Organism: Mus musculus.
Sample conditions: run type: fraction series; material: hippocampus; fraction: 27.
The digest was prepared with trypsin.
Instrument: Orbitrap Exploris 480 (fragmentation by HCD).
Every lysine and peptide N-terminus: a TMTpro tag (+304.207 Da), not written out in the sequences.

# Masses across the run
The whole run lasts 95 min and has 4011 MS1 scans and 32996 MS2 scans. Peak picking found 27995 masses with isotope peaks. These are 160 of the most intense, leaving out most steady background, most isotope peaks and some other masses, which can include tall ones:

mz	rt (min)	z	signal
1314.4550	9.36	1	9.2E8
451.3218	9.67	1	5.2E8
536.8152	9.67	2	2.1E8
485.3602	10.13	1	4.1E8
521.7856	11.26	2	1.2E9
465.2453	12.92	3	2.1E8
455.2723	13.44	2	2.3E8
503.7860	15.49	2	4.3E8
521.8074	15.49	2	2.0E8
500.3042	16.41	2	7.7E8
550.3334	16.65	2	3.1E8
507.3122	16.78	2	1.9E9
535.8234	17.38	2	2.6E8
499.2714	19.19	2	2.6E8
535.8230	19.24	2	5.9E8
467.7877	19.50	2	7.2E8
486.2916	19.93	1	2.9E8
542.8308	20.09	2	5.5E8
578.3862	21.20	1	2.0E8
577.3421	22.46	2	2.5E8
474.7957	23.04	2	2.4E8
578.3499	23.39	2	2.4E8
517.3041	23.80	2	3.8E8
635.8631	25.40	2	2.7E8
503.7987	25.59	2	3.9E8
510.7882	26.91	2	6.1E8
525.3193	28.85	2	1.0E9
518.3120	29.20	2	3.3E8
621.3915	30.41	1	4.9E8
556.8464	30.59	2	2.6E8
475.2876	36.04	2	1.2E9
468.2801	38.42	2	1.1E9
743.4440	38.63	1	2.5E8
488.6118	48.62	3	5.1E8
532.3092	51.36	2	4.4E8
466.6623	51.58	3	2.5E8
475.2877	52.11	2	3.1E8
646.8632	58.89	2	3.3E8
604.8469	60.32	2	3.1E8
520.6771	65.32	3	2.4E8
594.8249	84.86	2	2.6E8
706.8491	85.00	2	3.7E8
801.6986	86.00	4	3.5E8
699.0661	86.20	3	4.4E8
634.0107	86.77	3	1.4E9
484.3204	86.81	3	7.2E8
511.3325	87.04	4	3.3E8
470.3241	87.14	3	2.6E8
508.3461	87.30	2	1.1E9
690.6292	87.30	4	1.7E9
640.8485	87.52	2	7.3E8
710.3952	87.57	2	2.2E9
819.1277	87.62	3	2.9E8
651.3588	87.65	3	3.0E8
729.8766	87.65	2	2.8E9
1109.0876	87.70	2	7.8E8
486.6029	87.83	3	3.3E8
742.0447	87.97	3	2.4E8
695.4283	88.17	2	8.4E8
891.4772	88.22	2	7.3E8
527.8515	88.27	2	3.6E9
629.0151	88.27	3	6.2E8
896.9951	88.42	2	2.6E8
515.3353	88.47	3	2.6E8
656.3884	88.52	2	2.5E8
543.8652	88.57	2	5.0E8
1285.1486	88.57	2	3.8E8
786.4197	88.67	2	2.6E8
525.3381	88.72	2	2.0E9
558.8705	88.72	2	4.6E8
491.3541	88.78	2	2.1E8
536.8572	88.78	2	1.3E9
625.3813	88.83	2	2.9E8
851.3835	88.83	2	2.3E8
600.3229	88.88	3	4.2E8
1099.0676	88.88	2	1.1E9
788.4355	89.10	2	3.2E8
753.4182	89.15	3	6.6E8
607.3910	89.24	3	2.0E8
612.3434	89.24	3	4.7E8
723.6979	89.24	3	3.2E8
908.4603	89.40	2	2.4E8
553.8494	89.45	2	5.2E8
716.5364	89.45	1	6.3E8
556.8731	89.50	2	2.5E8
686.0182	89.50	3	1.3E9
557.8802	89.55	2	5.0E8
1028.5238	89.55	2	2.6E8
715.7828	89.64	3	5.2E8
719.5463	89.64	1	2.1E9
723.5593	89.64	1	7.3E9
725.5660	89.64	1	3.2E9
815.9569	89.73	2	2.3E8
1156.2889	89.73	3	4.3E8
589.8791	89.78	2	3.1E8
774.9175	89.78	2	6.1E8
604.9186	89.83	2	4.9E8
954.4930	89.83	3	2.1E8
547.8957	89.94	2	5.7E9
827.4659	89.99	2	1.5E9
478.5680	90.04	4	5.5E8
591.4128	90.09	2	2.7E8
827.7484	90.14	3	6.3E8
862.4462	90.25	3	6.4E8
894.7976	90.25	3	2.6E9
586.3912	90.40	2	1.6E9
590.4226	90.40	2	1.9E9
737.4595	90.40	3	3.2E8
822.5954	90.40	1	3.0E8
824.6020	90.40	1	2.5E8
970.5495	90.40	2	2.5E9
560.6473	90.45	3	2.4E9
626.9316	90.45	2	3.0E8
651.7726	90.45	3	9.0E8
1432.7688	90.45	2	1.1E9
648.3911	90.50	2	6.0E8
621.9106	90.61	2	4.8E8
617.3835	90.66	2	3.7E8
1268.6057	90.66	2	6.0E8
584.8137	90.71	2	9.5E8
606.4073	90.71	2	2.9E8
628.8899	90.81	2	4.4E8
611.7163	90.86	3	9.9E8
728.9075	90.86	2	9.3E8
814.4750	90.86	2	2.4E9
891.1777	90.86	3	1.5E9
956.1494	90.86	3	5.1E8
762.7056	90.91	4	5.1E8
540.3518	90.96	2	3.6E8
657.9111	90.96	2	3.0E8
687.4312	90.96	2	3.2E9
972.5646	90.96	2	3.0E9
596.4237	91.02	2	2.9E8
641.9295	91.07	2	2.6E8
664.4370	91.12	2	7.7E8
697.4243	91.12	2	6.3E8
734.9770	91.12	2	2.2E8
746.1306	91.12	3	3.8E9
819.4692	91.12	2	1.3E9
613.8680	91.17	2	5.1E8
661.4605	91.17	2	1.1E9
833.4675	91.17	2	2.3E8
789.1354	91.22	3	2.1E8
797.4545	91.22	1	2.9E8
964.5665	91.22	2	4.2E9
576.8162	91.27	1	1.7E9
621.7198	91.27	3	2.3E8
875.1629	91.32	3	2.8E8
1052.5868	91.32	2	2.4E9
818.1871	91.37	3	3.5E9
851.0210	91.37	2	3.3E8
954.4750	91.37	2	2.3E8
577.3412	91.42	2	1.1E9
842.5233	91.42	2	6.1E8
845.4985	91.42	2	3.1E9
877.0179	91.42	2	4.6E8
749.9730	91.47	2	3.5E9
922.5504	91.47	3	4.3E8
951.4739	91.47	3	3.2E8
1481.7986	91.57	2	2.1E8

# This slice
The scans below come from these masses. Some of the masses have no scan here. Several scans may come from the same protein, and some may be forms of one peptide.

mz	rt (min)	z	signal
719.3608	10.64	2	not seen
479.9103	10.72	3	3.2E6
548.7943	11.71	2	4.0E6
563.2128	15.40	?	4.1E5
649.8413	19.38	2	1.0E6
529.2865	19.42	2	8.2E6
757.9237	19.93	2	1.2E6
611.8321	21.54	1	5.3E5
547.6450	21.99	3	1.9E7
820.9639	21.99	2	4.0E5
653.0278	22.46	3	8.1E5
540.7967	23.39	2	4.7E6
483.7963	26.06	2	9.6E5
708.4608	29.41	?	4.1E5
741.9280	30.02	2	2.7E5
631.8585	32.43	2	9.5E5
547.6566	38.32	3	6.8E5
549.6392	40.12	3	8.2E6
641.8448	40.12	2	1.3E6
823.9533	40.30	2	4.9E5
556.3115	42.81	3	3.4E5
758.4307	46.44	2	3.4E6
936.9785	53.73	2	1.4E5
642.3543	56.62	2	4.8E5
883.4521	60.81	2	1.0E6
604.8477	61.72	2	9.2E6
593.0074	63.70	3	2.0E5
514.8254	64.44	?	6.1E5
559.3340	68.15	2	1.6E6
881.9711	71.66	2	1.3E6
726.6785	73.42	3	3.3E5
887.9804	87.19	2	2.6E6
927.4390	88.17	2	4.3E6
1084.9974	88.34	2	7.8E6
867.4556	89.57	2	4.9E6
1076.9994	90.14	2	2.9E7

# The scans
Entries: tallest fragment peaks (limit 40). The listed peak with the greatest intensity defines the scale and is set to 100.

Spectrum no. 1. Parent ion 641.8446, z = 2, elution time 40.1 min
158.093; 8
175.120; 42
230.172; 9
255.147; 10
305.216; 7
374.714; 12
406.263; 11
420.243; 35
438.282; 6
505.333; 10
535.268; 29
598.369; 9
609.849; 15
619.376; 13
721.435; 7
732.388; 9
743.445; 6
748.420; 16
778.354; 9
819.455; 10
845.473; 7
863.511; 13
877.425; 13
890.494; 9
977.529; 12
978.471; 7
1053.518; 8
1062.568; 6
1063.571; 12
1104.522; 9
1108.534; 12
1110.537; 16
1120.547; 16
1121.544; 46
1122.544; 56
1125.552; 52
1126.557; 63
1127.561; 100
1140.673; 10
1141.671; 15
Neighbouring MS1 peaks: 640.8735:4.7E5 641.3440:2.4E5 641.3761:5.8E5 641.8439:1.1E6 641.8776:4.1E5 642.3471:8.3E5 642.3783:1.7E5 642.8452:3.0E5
Match: TVNEAASMR (99%)
Interpreted peaks:
175.120 y1
535.268 y5
778.354 y7
877.425 y8
406.263 b1
505.333 b2
619.376 b3
748.420 b4
819.455 b5
890.494 b6
977.529 b7
158.093 y1-NH3
305.216 cleaved tag

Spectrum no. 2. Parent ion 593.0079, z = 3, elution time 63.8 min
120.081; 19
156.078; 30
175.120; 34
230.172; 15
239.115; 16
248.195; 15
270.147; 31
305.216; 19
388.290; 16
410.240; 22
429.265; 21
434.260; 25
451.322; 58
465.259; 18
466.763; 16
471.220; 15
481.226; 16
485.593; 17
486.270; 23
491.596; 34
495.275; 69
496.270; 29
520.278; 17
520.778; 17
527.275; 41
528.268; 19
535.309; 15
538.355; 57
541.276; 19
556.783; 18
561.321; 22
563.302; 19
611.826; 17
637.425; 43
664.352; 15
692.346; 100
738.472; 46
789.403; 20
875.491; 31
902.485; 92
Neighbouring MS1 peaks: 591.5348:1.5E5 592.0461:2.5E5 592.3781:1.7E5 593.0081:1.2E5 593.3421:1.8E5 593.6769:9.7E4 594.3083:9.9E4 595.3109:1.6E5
Match: EEEPLHTVSK (99%)
Interpreted peaks:
451.322 y1
538.355 y2
637.425 y3
738.472 y4
434.260 b1
563.302 b2
692.346 b3
789.403 b4
902.485 b5
520.278 b6(2+)
429.265 y5-H2O(2+)
535.309 a2
664.352 a3
239.115 int. HT
305.216 cleaved tag
520.778 b6(2+) M+1

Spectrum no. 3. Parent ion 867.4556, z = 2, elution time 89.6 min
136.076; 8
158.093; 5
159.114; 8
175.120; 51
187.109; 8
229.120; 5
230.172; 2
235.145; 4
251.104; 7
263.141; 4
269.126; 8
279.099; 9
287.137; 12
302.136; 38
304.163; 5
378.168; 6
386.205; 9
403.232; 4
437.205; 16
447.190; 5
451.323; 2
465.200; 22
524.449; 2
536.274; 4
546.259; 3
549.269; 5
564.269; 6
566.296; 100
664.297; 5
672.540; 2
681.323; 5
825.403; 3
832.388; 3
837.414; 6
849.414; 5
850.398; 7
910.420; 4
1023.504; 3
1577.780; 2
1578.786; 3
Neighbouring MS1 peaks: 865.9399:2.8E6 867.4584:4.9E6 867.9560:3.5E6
Match: MTDEEIMEK (90%)
Interpreted peaks:
451.323 y1
910.420 b5
1023.504 b6

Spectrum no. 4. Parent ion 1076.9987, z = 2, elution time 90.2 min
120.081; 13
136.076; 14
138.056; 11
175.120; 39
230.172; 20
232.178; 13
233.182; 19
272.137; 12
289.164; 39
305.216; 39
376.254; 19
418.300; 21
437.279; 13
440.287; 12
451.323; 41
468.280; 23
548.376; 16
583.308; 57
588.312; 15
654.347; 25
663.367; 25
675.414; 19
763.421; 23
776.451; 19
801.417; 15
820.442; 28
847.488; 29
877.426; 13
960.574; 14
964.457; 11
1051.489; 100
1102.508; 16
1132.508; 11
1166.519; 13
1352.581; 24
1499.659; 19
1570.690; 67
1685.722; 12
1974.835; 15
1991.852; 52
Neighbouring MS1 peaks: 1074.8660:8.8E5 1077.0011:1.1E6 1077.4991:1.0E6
Match: YDAFGEDSSSAMGIENR (99%)
Interpreted peaks:
175.120 y1
289.164 y2
588.312 y5
877.426 y8
964.457 y9
1051.489 y10
1166.519 y11
1352.581 y13
1499.659 y14
1570.690 y15
1685.722 y16
468.280 b1
583.308 b2
654.347 b3
801.417 b4
1102.508 b7
272.137 y2-NH3
440.287 a1
120.081 immonium F
136.076 immonium Y
305.216 cleaved tag

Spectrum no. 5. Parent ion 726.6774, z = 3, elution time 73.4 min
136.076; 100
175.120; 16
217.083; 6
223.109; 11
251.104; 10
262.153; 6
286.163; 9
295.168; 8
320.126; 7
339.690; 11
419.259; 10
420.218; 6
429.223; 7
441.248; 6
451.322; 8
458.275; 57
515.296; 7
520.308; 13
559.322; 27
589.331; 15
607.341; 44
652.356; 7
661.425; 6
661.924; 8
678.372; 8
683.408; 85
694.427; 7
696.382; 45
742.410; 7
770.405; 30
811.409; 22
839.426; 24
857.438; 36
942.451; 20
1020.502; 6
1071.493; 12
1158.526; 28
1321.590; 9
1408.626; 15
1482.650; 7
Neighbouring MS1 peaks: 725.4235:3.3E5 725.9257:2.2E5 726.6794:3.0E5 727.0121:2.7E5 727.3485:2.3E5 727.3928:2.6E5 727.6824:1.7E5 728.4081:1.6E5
Match: NTSYSYSEMDHTPVSR (99%)
Interpreted peaks:
175.120 y1
262.153 y2
458.275 y4
559.322 y5
696.382 y6
811.409 y7
942.451 y8
1071.493 y9
1158.526 y10
1321.590 y11
1408.626 y12
419.259 b1
520.308 b2
607.341 b3
770.405 b4
857.438 b5
1020.502 b6
1482.650 b10
441.248 y4-NH3
678.372 y6-H2O
339.690 y6-H2O(2+)
589.331 b3-H2O
839.426 b5-H2O
742.410 a4
217.083 int. SE
223.109 int. SY-CO
251.104 int. SY
136.076 immonium Y

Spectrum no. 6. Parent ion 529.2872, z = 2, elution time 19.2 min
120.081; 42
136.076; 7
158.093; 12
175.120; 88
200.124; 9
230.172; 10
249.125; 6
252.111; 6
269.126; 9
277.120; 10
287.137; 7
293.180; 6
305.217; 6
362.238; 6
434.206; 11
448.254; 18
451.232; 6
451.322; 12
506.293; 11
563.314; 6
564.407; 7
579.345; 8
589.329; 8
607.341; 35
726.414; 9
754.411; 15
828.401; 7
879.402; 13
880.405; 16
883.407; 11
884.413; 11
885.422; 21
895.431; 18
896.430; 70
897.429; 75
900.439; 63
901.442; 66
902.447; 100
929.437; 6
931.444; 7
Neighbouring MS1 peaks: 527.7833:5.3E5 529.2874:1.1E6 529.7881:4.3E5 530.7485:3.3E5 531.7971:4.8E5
Match: GSGTFER (99%)
Interpreted peaks:
175.120 y1
451.232 y3
362.238 b1
506.293 b3
607.341 b4
754.411 b5
158.093 y1-NH3
287.137 y2-NH3
434.206 y3-NH3
589.329 b4-H2O
579.345 a4
726.414 a5
120.081 immonium F
305.217 cleaved tag

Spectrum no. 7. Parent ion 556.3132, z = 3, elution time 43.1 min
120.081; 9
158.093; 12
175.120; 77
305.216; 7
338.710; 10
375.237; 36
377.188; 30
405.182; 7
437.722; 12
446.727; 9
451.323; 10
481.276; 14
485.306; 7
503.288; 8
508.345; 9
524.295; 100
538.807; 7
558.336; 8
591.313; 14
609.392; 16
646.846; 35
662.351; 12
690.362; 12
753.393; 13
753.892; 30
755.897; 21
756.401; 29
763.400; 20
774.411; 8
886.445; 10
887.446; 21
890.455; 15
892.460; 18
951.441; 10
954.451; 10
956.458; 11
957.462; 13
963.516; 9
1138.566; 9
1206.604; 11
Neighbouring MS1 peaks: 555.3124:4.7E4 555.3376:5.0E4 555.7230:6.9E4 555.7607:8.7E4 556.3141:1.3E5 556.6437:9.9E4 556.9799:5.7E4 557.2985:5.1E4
Match: RNESLTATDSLR (90%)
Interpreted peaks:
175.120 y1
375.237 y3
591.313 y5
662.351 y6
763.400 y7
963.516 y9
1206.604 y11
503.288 b6(2+)
538.807 b7(2+)
646.846 b9(2+)
690.362 b10(2+)
158.093 y1-NH3
558.336 b2-NH3
774.411 b4-NH3
305.216 cleaved tag

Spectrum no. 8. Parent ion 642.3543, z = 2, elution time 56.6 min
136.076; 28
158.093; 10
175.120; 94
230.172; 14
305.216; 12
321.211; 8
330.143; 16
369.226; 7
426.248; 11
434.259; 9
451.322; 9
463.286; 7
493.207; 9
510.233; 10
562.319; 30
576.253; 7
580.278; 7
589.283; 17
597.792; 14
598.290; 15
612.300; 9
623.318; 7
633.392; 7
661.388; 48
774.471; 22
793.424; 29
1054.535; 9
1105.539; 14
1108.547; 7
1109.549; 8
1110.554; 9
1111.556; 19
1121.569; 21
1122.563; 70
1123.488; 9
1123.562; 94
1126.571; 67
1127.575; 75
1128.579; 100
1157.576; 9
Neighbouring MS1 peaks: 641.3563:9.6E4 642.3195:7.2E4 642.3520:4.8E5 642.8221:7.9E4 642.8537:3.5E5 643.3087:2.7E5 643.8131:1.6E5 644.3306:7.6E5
Match: GEAVIYGDR (99%)
Interpreted peaks:
175.120 y1
510.233 y4
623.318 y5
793.424 y7
562.319 b3
661.388 b4
774.471 b5
158.093 y1-NH3
330.143 y3-NH3
493.207 y4-NH3
463.286 a2
633.392 a4
136.076 immonium Y
305.216 cleaved tag

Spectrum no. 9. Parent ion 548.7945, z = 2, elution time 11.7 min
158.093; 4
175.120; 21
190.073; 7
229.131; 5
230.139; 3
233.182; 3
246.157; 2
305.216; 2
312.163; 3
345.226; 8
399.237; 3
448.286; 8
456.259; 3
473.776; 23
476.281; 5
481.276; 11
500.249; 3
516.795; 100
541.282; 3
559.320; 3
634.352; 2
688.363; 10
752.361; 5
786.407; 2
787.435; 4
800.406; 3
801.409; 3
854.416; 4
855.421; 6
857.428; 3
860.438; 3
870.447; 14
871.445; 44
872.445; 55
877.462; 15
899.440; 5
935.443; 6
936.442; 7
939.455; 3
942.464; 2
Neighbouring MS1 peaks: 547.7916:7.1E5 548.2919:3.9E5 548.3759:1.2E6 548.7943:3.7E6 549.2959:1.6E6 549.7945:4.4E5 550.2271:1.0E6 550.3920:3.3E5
Match: GNM(ox)EVAR (90%)
Interpreted peaks:
175.120 y1
246.157 y2
345.226 y3
476.281 b2
752.361 b4
158.093 y1-NH3
229.131 y2-NH3
456.259 y4-H2O
559.320 b3-CH4SO
688.363 b4-CH4SO
787.435 b5-CH4SO
448.286 a2
516.795 parent-CH4SO(2+)
305.216 cleaved tag

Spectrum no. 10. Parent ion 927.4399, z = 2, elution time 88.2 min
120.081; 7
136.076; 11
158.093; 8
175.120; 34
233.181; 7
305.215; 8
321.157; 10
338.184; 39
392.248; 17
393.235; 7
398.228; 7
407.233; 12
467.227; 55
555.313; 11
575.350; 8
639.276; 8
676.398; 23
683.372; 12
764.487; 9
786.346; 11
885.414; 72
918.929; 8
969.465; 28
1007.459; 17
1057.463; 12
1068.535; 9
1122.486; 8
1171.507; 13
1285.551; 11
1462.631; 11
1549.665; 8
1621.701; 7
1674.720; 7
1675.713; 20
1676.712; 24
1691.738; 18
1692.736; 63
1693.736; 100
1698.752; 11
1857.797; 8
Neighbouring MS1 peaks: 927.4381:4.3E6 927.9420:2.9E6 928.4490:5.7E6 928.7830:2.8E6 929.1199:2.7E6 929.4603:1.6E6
Match: SYQNGDVFGDEYR (99%)
Interpreted peaks:
175.120 y1
338.184 y2
467.227 y3
639.276 y5
786.346 y6
885.414 y7
1057.463 y9
1171.507 y10
1462.631 y12
392.248 b1
555.313 b2
683.372 b3
969.465 b6
1068.535 b7
158.093 y1-NH3
321.157 y2-NH3
918.929 parent-NH3(2+)
120.081 immonium F
136.076 immonium Y
305.215 cleaved tag

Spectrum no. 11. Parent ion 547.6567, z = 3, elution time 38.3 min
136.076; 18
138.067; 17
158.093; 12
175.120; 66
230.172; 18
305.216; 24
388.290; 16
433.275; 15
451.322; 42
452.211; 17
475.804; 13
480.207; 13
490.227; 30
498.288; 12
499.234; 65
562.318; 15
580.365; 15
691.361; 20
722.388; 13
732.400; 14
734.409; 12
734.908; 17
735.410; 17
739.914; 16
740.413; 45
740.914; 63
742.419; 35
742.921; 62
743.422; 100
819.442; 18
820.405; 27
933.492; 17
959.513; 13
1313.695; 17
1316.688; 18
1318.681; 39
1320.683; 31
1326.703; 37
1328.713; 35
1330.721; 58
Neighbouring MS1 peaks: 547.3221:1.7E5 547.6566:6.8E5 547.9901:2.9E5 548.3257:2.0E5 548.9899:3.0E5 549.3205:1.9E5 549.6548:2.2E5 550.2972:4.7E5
Match: QEEELTKR (99%)
Interpreted peaks:
175.120 y1
475.804 y5(2+)
433.275 b1
562.318 b2
691.361 b3
820.405 b4
933.492 b5
158.093 y1-NH3
305.216 cleaved tag

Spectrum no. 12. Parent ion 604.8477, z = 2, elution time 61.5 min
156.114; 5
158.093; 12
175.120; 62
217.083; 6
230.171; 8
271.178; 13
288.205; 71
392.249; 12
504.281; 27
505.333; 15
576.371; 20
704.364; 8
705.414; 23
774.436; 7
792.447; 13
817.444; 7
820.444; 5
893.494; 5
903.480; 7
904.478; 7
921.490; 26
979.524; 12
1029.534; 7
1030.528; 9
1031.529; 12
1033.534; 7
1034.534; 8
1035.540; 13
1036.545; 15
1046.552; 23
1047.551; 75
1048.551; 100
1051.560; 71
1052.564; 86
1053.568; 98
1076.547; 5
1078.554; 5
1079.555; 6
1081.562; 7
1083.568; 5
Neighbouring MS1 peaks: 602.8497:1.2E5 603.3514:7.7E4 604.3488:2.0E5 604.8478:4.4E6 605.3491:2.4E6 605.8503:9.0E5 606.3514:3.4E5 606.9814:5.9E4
Match: SLAESELR (99%)
Interpreted peaks:
175.120 y1
288.205 y2
504.281 y4
704.364 y6
817.444 y7
392.249 b1
505.333 b2
576.371 b3
705.414 b4
792.447 b5
921.490 b6
158.093 y1-NH3
271.178 y2-NH3
774.436 b5-H2O
903.480 b6-H2O
893.494 a6
904.478 b6-H2O M+1

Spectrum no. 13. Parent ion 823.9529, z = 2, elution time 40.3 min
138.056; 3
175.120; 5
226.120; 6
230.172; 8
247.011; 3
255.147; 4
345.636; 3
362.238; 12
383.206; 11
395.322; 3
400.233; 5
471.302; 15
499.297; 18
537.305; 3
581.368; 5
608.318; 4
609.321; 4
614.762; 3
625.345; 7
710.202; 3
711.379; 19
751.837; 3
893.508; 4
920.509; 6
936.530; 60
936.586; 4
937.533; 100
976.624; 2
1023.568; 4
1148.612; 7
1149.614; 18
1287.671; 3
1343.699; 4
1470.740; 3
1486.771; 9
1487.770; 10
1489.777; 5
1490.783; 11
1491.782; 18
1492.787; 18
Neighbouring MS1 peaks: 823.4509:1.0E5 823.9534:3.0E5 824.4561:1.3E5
Match: GHPDPTLPQPQR (98%)
Interpreted peaks:
175.120 y1
400.233 y3
625.345 y5
936.530 y8
1148.612 y10
362.238 b1
499.297 b2
711.379 b4
383.206 y3-NH3
608.318 y5-NH3
471.302 a2
537.305 int. PTLPQ

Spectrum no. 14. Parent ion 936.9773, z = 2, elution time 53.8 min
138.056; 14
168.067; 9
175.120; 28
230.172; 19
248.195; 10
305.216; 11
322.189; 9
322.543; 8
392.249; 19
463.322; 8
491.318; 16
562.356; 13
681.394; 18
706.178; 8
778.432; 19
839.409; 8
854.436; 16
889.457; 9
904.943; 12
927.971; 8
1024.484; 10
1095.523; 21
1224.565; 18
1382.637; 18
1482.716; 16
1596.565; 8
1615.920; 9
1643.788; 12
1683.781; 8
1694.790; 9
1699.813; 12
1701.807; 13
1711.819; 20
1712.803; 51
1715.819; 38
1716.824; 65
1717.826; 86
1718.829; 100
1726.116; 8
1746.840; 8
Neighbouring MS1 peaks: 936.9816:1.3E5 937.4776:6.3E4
Match: SVASEAGQGGTSSFQR (99%)
Interpreted peaks:
175.120 y1
839.409 y8
1024.484 y10
1095.523 y11
1224.565 y12
1382.637 y14
392.249 b1
491.318 b2
562.356 b3
778.432 b5
463.322 a2
927.971 parent-H2O(2+)
305.216 cleaved tag

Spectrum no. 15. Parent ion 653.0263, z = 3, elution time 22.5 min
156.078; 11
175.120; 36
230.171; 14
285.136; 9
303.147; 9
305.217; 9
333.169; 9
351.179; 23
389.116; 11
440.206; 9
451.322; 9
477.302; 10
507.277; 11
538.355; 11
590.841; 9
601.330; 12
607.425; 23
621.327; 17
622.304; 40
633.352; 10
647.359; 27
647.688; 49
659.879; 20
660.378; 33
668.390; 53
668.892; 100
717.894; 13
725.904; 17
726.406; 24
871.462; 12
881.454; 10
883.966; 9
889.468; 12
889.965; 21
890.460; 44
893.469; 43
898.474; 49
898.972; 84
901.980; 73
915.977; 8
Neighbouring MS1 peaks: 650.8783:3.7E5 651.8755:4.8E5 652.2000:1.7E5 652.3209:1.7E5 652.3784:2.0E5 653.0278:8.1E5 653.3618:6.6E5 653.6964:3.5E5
Match: SDDNRESLEKR (40%)
Interpreted peaks:
175.120 y1
607.425 y2
668.390 y8(2+)
725.904 y9(2+)
507.277 b2
622.304 b3
659.879 y8-NH3(2+)
647.359 parent-NH3(3+)
305.217 cleaved tag
647.688 parent-NH3(3+) M+1
726.406 y9(2+) M+1

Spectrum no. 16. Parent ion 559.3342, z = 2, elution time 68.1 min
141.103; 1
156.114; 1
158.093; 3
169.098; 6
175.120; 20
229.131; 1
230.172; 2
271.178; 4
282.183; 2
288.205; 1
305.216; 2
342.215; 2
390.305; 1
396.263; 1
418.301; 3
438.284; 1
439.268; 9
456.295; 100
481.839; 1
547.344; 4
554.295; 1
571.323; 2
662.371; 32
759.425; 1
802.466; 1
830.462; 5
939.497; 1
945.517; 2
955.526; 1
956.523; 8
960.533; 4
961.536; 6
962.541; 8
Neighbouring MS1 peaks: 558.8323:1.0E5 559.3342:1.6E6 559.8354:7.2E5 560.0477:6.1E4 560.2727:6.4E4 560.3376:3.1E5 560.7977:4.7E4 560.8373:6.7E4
Match: LEDPAIR (90%); or LEDPALR (10%)
The sequence fits with Ile and with Leu.
Interpreted peaks, taking the likeliest candidate:
175.120 y1
288.205 y2
456.295 y4
571.323 y5
418.301 b1
547.344 b2
662.371 b3
759.425 b4
830.462 b5
158.093 y1-NH3
271.178 y2-NH3
342.215 y3-NH3
438.284 y4-H2O
439.268 y4-NH3
554.295 y5-NH3
390.305 a1
802.466 a5
141.103 int. PA-CO
169.098 int. PA
282.183 int. PAI
305.216 cleaved tag

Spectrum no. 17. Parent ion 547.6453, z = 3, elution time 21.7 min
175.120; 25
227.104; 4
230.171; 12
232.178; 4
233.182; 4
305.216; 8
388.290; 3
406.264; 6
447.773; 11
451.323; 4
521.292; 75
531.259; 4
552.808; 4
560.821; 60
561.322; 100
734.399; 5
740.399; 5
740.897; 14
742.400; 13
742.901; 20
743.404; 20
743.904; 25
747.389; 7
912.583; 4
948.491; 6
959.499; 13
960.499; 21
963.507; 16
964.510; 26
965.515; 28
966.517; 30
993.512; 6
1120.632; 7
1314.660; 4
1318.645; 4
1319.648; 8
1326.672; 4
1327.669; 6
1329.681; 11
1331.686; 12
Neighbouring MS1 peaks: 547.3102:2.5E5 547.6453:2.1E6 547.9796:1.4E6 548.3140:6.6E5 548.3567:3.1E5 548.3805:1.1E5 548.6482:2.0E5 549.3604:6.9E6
Match: TDPETGKER (98%)
Interpreted peaks:
175.120 y1
447.773 y5(2+)
1120.632 y7
560.821 y7(2+)
406.264 b1
521.292 b2
747.389 b4
305.216 cleaved tag

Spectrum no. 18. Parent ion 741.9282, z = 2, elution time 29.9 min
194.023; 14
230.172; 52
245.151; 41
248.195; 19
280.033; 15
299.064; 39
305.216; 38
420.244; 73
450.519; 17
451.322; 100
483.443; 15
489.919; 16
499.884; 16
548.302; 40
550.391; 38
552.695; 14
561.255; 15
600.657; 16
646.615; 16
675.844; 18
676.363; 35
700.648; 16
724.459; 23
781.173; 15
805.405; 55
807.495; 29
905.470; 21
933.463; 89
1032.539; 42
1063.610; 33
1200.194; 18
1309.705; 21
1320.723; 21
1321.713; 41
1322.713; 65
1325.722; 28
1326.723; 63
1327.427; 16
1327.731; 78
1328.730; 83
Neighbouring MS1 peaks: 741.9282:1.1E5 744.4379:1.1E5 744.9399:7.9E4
Match: DQQEQVK (99%)
Interpreted peaks:
451.322 y1
550.391 y2
807.495 y4
1063.610 y6
420.244 b1
548.302 b2
676.363 b3
805.405 b4
933.463 b5
1032.539 b6
905.470 a5
305.216 cleaved tag

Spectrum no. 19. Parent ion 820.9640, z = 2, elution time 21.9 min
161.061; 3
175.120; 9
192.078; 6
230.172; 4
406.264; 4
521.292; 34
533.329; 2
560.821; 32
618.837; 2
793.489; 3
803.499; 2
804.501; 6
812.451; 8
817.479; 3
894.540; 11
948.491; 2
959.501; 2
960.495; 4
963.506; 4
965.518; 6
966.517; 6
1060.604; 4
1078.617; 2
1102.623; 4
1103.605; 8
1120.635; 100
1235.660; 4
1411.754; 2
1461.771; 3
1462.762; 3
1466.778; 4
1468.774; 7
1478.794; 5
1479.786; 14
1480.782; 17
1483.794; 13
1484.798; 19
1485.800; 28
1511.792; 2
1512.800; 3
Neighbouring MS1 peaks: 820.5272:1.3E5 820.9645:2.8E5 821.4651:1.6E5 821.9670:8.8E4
Same neutral mass as scan 17, at another charge and at about the same time. Shared peaks include that scan's b1, b2, y1, y7 and y7(2+).
Match: TDPETGKER (98%)
Interpreted peaks:
175.120 y1
793.489 y4
894.540 y5
1120.635 y7
560.821 y7(2+)
1235.660 y8
406.264 b1
521.292 b2
1102.623 y7-H2O
1103.605 y7-NH3
812.451 parent-NH3(2+)
817.479 int. PETGK

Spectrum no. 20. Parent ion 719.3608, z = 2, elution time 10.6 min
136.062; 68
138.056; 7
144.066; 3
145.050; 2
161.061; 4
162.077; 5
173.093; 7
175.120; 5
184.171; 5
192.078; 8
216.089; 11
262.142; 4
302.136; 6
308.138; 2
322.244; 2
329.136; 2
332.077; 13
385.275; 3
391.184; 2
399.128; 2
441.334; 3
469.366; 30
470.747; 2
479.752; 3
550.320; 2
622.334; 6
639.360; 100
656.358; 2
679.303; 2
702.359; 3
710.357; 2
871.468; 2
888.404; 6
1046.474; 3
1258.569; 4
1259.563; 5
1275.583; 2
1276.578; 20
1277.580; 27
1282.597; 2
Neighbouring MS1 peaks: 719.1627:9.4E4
Match: SSAPSHSMSSR (90%)
Interpreted peaks:
175.120 y1
888.404 y8
1046.474 y10
550.320 b3
871.468 b6
479.752 b7(2+)
470.747 b7-H2O(2+)
710.357 parent-H2O(2+)

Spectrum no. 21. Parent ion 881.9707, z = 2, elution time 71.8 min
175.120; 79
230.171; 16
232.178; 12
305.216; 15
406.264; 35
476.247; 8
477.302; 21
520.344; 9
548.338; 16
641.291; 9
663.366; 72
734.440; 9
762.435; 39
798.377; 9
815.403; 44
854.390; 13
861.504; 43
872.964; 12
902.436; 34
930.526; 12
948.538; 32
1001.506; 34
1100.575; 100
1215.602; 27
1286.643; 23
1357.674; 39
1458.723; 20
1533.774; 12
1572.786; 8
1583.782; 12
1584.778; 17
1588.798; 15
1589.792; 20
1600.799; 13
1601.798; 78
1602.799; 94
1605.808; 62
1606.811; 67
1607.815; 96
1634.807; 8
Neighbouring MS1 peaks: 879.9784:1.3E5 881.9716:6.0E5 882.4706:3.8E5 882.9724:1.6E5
Match: TAADVVSPGANSVDR (99%)
Interpreted peaks:
175.120 y1
476.247 y4
815.403 y8
902.436 y9
1001.506 y10
1100.575 y11
1215.602 y12
1286.643 y13
1357.674 y14
406.264 b1
477.302 b2
548.338 b3
663.366 b4
762.435 b5
861.504 b6
948.538 b7
798.377 y8-NH3
930.526 b7-H2O
520.344 a3
734.440 a5
872.964 parent-H2O(2+)
305.216 cleaved tag

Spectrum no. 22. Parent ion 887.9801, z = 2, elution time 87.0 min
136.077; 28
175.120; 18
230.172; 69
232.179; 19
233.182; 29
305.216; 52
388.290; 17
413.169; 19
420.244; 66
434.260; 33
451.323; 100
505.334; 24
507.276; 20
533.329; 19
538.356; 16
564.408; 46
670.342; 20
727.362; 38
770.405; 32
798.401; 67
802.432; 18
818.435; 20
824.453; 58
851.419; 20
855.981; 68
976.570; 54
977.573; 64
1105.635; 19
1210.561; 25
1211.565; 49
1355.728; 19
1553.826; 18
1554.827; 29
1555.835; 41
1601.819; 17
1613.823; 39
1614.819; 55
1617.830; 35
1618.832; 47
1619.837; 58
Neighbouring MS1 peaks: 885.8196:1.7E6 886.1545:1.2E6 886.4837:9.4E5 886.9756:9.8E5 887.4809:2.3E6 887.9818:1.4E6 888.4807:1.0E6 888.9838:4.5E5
Match: EVM(ox)ADLEESK (90%)
Interpreted peaks:
451.323 y1
538.356 y2
434.260 b1
533.329 b2
505.334 a2
305.216 cleaved tag

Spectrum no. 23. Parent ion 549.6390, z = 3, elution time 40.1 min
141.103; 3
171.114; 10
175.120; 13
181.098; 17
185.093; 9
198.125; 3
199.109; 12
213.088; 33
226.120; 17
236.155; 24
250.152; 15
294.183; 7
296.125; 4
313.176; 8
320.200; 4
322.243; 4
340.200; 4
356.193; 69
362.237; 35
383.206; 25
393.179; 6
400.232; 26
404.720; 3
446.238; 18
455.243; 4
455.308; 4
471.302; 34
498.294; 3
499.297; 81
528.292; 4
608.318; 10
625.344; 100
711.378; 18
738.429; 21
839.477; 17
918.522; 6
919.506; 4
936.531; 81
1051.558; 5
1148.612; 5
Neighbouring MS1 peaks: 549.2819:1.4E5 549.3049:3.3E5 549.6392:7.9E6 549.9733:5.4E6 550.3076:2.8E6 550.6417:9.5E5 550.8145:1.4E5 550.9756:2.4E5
The same neutral mass as scan 13, in a different charge state and at about the same time. Recurring here: that scan's b1, b2, b4, y1, y3, y5, y8 and y10.
Match: GHPDPTLPQPQR (99%)
Interpreted peaks:
175.120 y1
400.232 y3
528.292 y4
625.344 y5
313.176 y5(2+)
738.429 y6
839.477 y7
936.531 y8
1051.558 y9
1148.612 y10
362.237 b1
499.297 b2
250.152 b2(2+)
711.378 b4
356.193 b4(2+)
404.720 b5(2+)
455.243 b6(2+)
383.206 y3-NH3
608.318 y5-NH3
918.522 y8-H2O
919.506 y8-NH3
446.238 b6-H2O(2+)
471.302 a2
171.114 int. PT-CO
181.098 int. PT-H2O
185.093 int. PD-CO
198.125 int. PQ-CO
199.109 int. PT
213.088 int. PD
226.120 int. PQ

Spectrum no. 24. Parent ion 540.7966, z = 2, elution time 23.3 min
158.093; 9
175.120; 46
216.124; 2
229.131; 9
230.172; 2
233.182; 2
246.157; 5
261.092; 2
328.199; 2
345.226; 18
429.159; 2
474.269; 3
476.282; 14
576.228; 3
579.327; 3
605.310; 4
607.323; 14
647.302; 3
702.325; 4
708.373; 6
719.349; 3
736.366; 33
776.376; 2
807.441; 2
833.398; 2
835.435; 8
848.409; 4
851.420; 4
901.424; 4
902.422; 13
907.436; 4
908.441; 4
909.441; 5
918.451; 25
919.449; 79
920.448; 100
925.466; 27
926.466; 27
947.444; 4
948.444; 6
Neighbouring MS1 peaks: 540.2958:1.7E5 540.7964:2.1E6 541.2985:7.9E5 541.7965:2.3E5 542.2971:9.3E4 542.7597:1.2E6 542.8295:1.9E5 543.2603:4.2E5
Against scan 9, this peptide measures about 16.00 Da lighter. The peaks in common include scan 9's b2, y1, y2 and y3. Shifted by that mass: that scan's b4 to 736.366.
Match: GNMEVAR (99%)
Interpreted peaks:
175.120 y1
246.157 y2
345.226 y3
474.269 y4
605.310 y5
719.349 y6
476.282 b2
607.323 b3
736.366 b4
835.435 b5
158.093 y1-NH3
229.131 y2-NH3
328.199 y3-NH3
702.325 y6-NH3
579.327 a3
708.373 a4
807.441 a5

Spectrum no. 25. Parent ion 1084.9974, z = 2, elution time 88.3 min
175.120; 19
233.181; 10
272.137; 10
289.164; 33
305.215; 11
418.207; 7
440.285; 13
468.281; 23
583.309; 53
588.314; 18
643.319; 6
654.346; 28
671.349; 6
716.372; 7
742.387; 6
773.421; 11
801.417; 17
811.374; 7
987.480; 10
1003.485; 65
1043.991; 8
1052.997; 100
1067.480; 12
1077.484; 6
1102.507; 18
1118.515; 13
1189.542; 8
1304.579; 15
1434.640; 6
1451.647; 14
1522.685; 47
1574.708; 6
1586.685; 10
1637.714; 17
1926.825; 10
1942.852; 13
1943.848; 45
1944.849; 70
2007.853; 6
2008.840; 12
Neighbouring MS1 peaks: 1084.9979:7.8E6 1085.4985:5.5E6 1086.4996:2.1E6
Against scan 4, this peptide measures about 16.00 Da heavier. Recurring here: that scan's b1, b2, b3, b4, b7, y1, y2 and y5. Shifted by that mass: that scan's y10 to 1067.480, y15 to 1586.685.
Match: YDAFGEDSSSAM(ox)GIENR (99%)
Interpreted peaks:
175.120 y1
289.164 y2
418.207 y3
588.314 y5
1067.480 y10
1586.685 y15
468.281 b1
583.309 b2
654.346 b3
801.417 b4
987.480 b6
1102.507 b7
1189.542 b8
1434.640 b11
272.137 y2-NH3
671.349 y6-CH4SO
742.387 y7-CH4SO
1003.485 y10-CH4SO
1118.515 y11-CH4SO
1304.579 y13-CH4SO
1451.647 y14-CH4SO
1522.685 y15-CH4SO
1637.714 y16-CH4SO
1574.708 b13-CH4SO
440.285 a1
773.421 a4
1052.997 parent-CH4SO(2+)
305.215 cleaved tag

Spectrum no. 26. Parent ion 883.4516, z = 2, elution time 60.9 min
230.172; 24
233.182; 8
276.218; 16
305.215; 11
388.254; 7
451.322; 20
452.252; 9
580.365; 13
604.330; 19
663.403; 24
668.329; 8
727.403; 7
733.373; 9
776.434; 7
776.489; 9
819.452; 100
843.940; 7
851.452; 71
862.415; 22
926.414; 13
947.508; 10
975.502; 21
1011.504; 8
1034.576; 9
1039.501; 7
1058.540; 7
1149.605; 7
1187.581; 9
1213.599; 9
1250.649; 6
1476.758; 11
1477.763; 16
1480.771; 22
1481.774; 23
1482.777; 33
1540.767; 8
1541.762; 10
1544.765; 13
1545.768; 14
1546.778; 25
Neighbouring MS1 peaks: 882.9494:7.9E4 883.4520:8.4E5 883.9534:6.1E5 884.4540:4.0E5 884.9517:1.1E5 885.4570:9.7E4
Match: M(ox)TDEEIM(ox)EK (90%)
Interpreted peaks:
451.322 y1
580.365 y2
727.403 y3
1213.599 y7
452.252 b1
668.329 b3
926.414 b5
1039.501 b6
663.403 y3-CH4SO
776.489 y4-CH4SO
1034.576 y6-CH4SO
1149.605 y7-CH4SO
1250.649 y8-CH4SO
604.330 b3-CH4SO
733.373 b4-CH4SO
862.415 b5-CH4SO
975.502 b6-CH4SO
1011.504 a6
851.452 parent-CH4SO(2+)
305.215 cleaved tag

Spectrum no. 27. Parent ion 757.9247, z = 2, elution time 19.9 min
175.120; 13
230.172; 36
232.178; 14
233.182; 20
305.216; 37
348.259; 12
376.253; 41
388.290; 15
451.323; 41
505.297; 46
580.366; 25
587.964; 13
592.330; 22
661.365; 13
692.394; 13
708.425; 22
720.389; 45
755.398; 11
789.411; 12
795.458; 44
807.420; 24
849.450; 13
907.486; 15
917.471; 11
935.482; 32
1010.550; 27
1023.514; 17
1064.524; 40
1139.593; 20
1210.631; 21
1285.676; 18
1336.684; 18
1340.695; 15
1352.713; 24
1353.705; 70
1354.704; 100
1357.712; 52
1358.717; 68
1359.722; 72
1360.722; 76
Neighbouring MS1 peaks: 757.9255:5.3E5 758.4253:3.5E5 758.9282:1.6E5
Match: AESQSQEK (99%)
Interpreted peaks:
451.323 y1
580.366 y2
708.425 y3
795.458 y4
1010.550 y6
1139.593 y7
376.253 b1
505.297 b2
592.330 b3
720.389 b4
807.420 b5
935.482 b6
1064.524 b7
789.411 b5-H2O
917.471 b6-H2O
348.259 a1
692.394 a4
907.486 a6
305.216 cleaved tag

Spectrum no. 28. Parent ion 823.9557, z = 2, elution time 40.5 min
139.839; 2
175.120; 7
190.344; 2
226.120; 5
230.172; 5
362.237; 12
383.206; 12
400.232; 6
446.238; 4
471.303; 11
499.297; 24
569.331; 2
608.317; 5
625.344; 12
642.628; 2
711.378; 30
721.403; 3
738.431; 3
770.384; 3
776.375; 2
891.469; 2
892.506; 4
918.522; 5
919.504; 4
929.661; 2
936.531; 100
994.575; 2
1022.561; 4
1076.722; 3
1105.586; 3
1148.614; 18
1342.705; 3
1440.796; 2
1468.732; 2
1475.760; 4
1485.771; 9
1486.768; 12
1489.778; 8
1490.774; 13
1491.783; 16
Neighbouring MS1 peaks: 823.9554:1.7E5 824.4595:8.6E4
The same neutral mass as scan 23, in a different charge state and at about the same time. Recurring here: scan 23's b2, b4, y1, y3, y5, y6, y8 and y10.
Match: GHPDPTLPQPQR (99%)
Interpreted peaks:
175.120 y1
400.232 y3
625.344 y5
738.431 y6
936.531 y8
1148.614 y10
362.237 b1
499.297 b2
711.378 b4
1022.561 b7
383.206 y3-NH3
608.317 y5-NH3
721.403 y6-NH3
918.522 y8-H2O
919.504 y8-NH3
891.469 b6-H2O
446.238 b6-H2O(2+)
471.303 a2
994.575 a7
226.120 int. PQ

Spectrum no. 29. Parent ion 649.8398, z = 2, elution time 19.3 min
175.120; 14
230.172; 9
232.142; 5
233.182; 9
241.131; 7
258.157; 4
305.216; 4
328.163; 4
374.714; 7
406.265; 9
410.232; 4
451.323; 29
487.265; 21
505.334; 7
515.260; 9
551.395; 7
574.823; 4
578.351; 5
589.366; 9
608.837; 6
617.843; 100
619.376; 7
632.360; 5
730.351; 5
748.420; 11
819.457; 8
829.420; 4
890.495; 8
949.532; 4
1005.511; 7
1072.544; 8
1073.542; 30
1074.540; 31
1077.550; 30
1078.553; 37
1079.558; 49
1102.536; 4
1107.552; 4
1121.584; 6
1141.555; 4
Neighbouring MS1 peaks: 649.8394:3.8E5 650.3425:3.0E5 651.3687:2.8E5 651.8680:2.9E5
Compared with scan 1, the neutral mass is about 15.99 Da heavier. The peaks in common include scan 1's b1, b2, b3, b4, b5, b6 and y1.
Match: TVNEAASM(ox)R (90%)
Interpreted peaks:
175.120 y1
406.265 b1
505.334 b2
619.376 b3
748.420 b4
819.457 b5
890.495 b6
258.157 y2-CH4SO
487.265 y5-CH4SO
730.351 y7-CH4SO
829.420 y8-CH4SO
617.843 parent-CH4SO(2+)
305.216 cleaved tag

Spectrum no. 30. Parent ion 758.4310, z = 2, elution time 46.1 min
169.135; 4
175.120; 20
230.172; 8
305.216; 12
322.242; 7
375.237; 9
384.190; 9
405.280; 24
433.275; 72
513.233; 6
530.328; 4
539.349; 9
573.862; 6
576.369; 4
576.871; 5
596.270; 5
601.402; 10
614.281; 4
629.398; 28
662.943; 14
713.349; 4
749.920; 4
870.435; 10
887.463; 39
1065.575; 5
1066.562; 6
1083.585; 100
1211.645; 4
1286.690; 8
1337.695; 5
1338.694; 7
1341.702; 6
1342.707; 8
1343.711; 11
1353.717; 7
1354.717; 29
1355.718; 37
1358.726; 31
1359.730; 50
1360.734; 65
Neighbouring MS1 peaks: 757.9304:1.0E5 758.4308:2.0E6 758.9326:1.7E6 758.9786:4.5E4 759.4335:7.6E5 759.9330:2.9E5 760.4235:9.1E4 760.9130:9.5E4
Match: QPVPSAQETVR (99%)
Interpreted peaks:
175.120 y1
375.237 y3
887.463 y8
1083.585 y10
433.275 b1
530.328 b2
629.398 b3
870.435 y8-NH3
1065.575 y10-H2O
1066.562 y10-NH3
405.280 a1
601.402 a3
749.920 parent-NH3(2+)
384.190 int. PSAQ
513.233 int. PSAQE
614.281 int. PSAQET
305.216 cleaved tag

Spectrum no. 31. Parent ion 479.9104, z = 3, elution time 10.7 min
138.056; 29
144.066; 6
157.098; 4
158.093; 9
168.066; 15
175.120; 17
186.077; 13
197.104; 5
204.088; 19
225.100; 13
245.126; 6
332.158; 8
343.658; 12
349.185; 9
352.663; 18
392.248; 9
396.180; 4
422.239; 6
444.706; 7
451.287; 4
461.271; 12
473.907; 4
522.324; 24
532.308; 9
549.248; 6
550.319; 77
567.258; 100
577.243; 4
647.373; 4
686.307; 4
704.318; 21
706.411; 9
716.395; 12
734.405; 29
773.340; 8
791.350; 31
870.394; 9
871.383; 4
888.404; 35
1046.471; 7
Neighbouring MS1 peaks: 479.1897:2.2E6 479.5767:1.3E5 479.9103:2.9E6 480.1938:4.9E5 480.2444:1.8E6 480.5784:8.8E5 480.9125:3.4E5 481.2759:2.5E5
The same neutral mass as scan 20, at another charge and at about the same time. Shared peaks include scan 20's b3, y1, y8 and y10.
Match: SSAPSHSMSSR (99%)
Interpreted peaks:
175.120 y1
349.185 y3
567.258 y5
704.318 y6
352.663 y6(2+)
791.350 y7
396.180 y7(2+)
888.404 y8
444.706 y8(2+)
1046.471 y10
392.248 b1
550.319 b3
647.373 b4
734.405 b5
158.093 y1-NH3
245.126 y2-NH3
332.158 y3-NH3
549.248 y5-H2O
686.307 y6-H2O
343.658 y6-H2O(2+)
773.340 y7-H2O
870.394 y8-H2O
871.383 y8-NH3
461.271 b2-H2O
532.308 b3-H2O
716.395 b5-H2O
451.287 a2
522.324 a3
706.411 a5
473.907 parent-H2O(3+)
197.104 int. SH-CO
225.100 int. SH

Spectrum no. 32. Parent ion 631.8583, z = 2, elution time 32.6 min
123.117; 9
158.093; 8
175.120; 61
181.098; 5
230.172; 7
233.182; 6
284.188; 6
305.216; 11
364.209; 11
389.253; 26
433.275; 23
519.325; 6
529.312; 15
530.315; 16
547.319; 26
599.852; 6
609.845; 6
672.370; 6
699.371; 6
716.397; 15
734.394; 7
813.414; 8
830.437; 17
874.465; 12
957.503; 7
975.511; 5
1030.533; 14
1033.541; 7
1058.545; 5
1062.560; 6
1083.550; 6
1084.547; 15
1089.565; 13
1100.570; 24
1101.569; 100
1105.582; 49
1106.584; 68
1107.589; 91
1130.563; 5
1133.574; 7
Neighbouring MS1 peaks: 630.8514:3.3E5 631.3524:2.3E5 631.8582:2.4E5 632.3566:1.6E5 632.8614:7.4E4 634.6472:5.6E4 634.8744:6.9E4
Match: QNPTETLR (98%)
Interpreted peaks:
175.120 y1
389.253 y3
716.397 y6
830.437 y7
433.275 b1
547.319 b2
874.465 b5
975.511 b6
158.093 y1-NH3
699.371 y6-NH3
813.414 y7-NH3
529.312 b2-H2O
957.503 b6-H2O
519.325 a2
305.216 cleaved tag

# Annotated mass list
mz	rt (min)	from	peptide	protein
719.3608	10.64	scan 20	SSAPSHSMSSR	Dlgap4
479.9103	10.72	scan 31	SSAPSHSMSSR	Dlgap4
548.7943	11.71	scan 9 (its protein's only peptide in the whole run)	GNM(ox)EVAR	Chmp1b1 (rests on one peptide)
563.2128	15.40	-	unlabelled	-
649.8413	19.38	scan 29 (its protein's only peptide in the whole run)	TVNEAASM(ox)R	Igf1r (rests on one peptide)
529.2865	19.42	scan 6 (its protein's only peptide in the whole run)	GSGTFER	Hgs (rests on one peptide)
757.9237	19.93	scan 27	AESQSQEK	Sh3pxd2a
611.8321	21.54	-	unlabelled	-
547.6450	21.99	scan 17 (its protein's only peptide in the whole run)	TDPETGKER	Gpd2 (rests on one peptide)
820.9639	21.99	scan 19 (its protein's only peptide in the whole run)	TDPETGKER	Gpd2 (rests on one peptide)
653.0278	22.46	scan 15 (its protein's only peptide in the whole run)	SDDNRESLEKR (only a guess)	Cmpk1, if the peptide is right (rests on one peptide)
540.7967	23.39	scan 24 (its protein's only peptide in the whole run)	GNMEVAR	Chmp1b1 (rests on one peptide)
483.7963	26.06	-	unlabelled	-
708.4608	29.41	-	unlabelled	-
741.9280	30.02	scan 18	DQQEQVK	Ryr2 (or a close relative)
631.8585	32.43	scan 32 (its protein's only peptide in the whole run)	QNPTETLR	Ppp4r4 (rests on one peptide)
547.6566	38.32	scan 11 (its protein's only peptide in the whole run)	QEEELTKR	Ubxn4 (rests on one peptide)
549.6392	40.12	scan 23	GHPDPTLPQPQR	Cpt1c
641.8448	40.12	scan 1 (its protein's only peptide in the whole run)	TVNEAASMR	Igf1r (rests on one peptide)
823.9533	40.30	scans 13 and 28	GHPDPTLPQPQR	Cpt1c
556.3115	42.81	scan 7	RNESLTATDSLR	Sh3pxd2a
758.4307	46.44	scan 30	QPVPSAQETVR	Cpt1c
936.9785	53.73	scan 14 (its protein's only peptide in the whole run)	SVASEAGQGGTSSFQR	Elp4 (rests on one peptide)
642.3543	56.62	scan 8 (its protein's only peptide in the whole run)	GEAVIYGDR	Gpr155 (rests on one peptide)
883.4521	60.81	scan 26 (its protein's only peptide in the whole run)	M(ox)TDEEIM(ox)EK	Pak2 (rests on one peptide)
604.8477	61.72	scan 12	SLAESELR	Ampd2
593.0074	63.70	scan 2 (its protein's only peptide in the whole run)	EEEPLHTVSK	Pan2 (rests on one peptide)
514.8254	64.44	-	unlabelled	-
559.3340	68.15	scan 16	LEDPAIR	Ryr2
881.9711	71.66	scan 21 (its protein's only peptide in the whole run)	TAADVVSPGANSVDR	Otud4 (rests on one peptide)
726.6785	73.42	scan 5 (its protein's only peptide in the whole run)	NTSYSYSEMDHTPVSR	Senp7 (rests on one peptide)
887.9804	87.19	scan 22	EVM(ox)ADLEESK	Ampd2
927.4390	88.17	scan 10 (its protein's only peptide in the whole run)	SYQNGDVFGDEYR	Uncharacterized protein C1orf21 homolog (Q8K207) (rests on one peptide)
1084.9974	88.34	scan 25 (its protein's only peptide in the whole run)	YDAFGEDSSSAM(ox)GIENR	Nop58 (rests on one peptide)
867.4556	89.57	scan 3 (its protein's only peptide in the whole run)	MTDEEIMEK	Pak2 (rests on one peptide)
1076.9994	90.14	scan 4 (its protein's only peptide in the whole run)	YDAFGEDSSSAMGIENR	Nop58 (rests on one peptide)

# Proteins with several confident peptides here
- Scans 7 and 27: 2 peptides of SH3 and PX domain-containing protein 2A (Sh3pxd2a, O89032). These scans cover residues 762-769 and 990-1001 of its 1124 residues.
- Scans 12 and 22: 2 peptides of AMP deaminase 2 (Ampd2, Q9DBT5). These scans cover residues 79-86 and 470-479 of its 824 residues.
- Scans 13, 23, 28 and 30: 2 peptides of Palmitoyl thioesterase CPT1C (Cpt1c, Q8BGD5). These scans cover residues 174-184 and 502-513 of its 798 residues.
- Scans 16 and 18: 2 peptides of Ryanodine receptor 2 (Ryr2, E9Q401). These scans cover residues 3518-3524 and 4874-4880 of its 4966 residues. 1 of the peptides could also come from a close relative.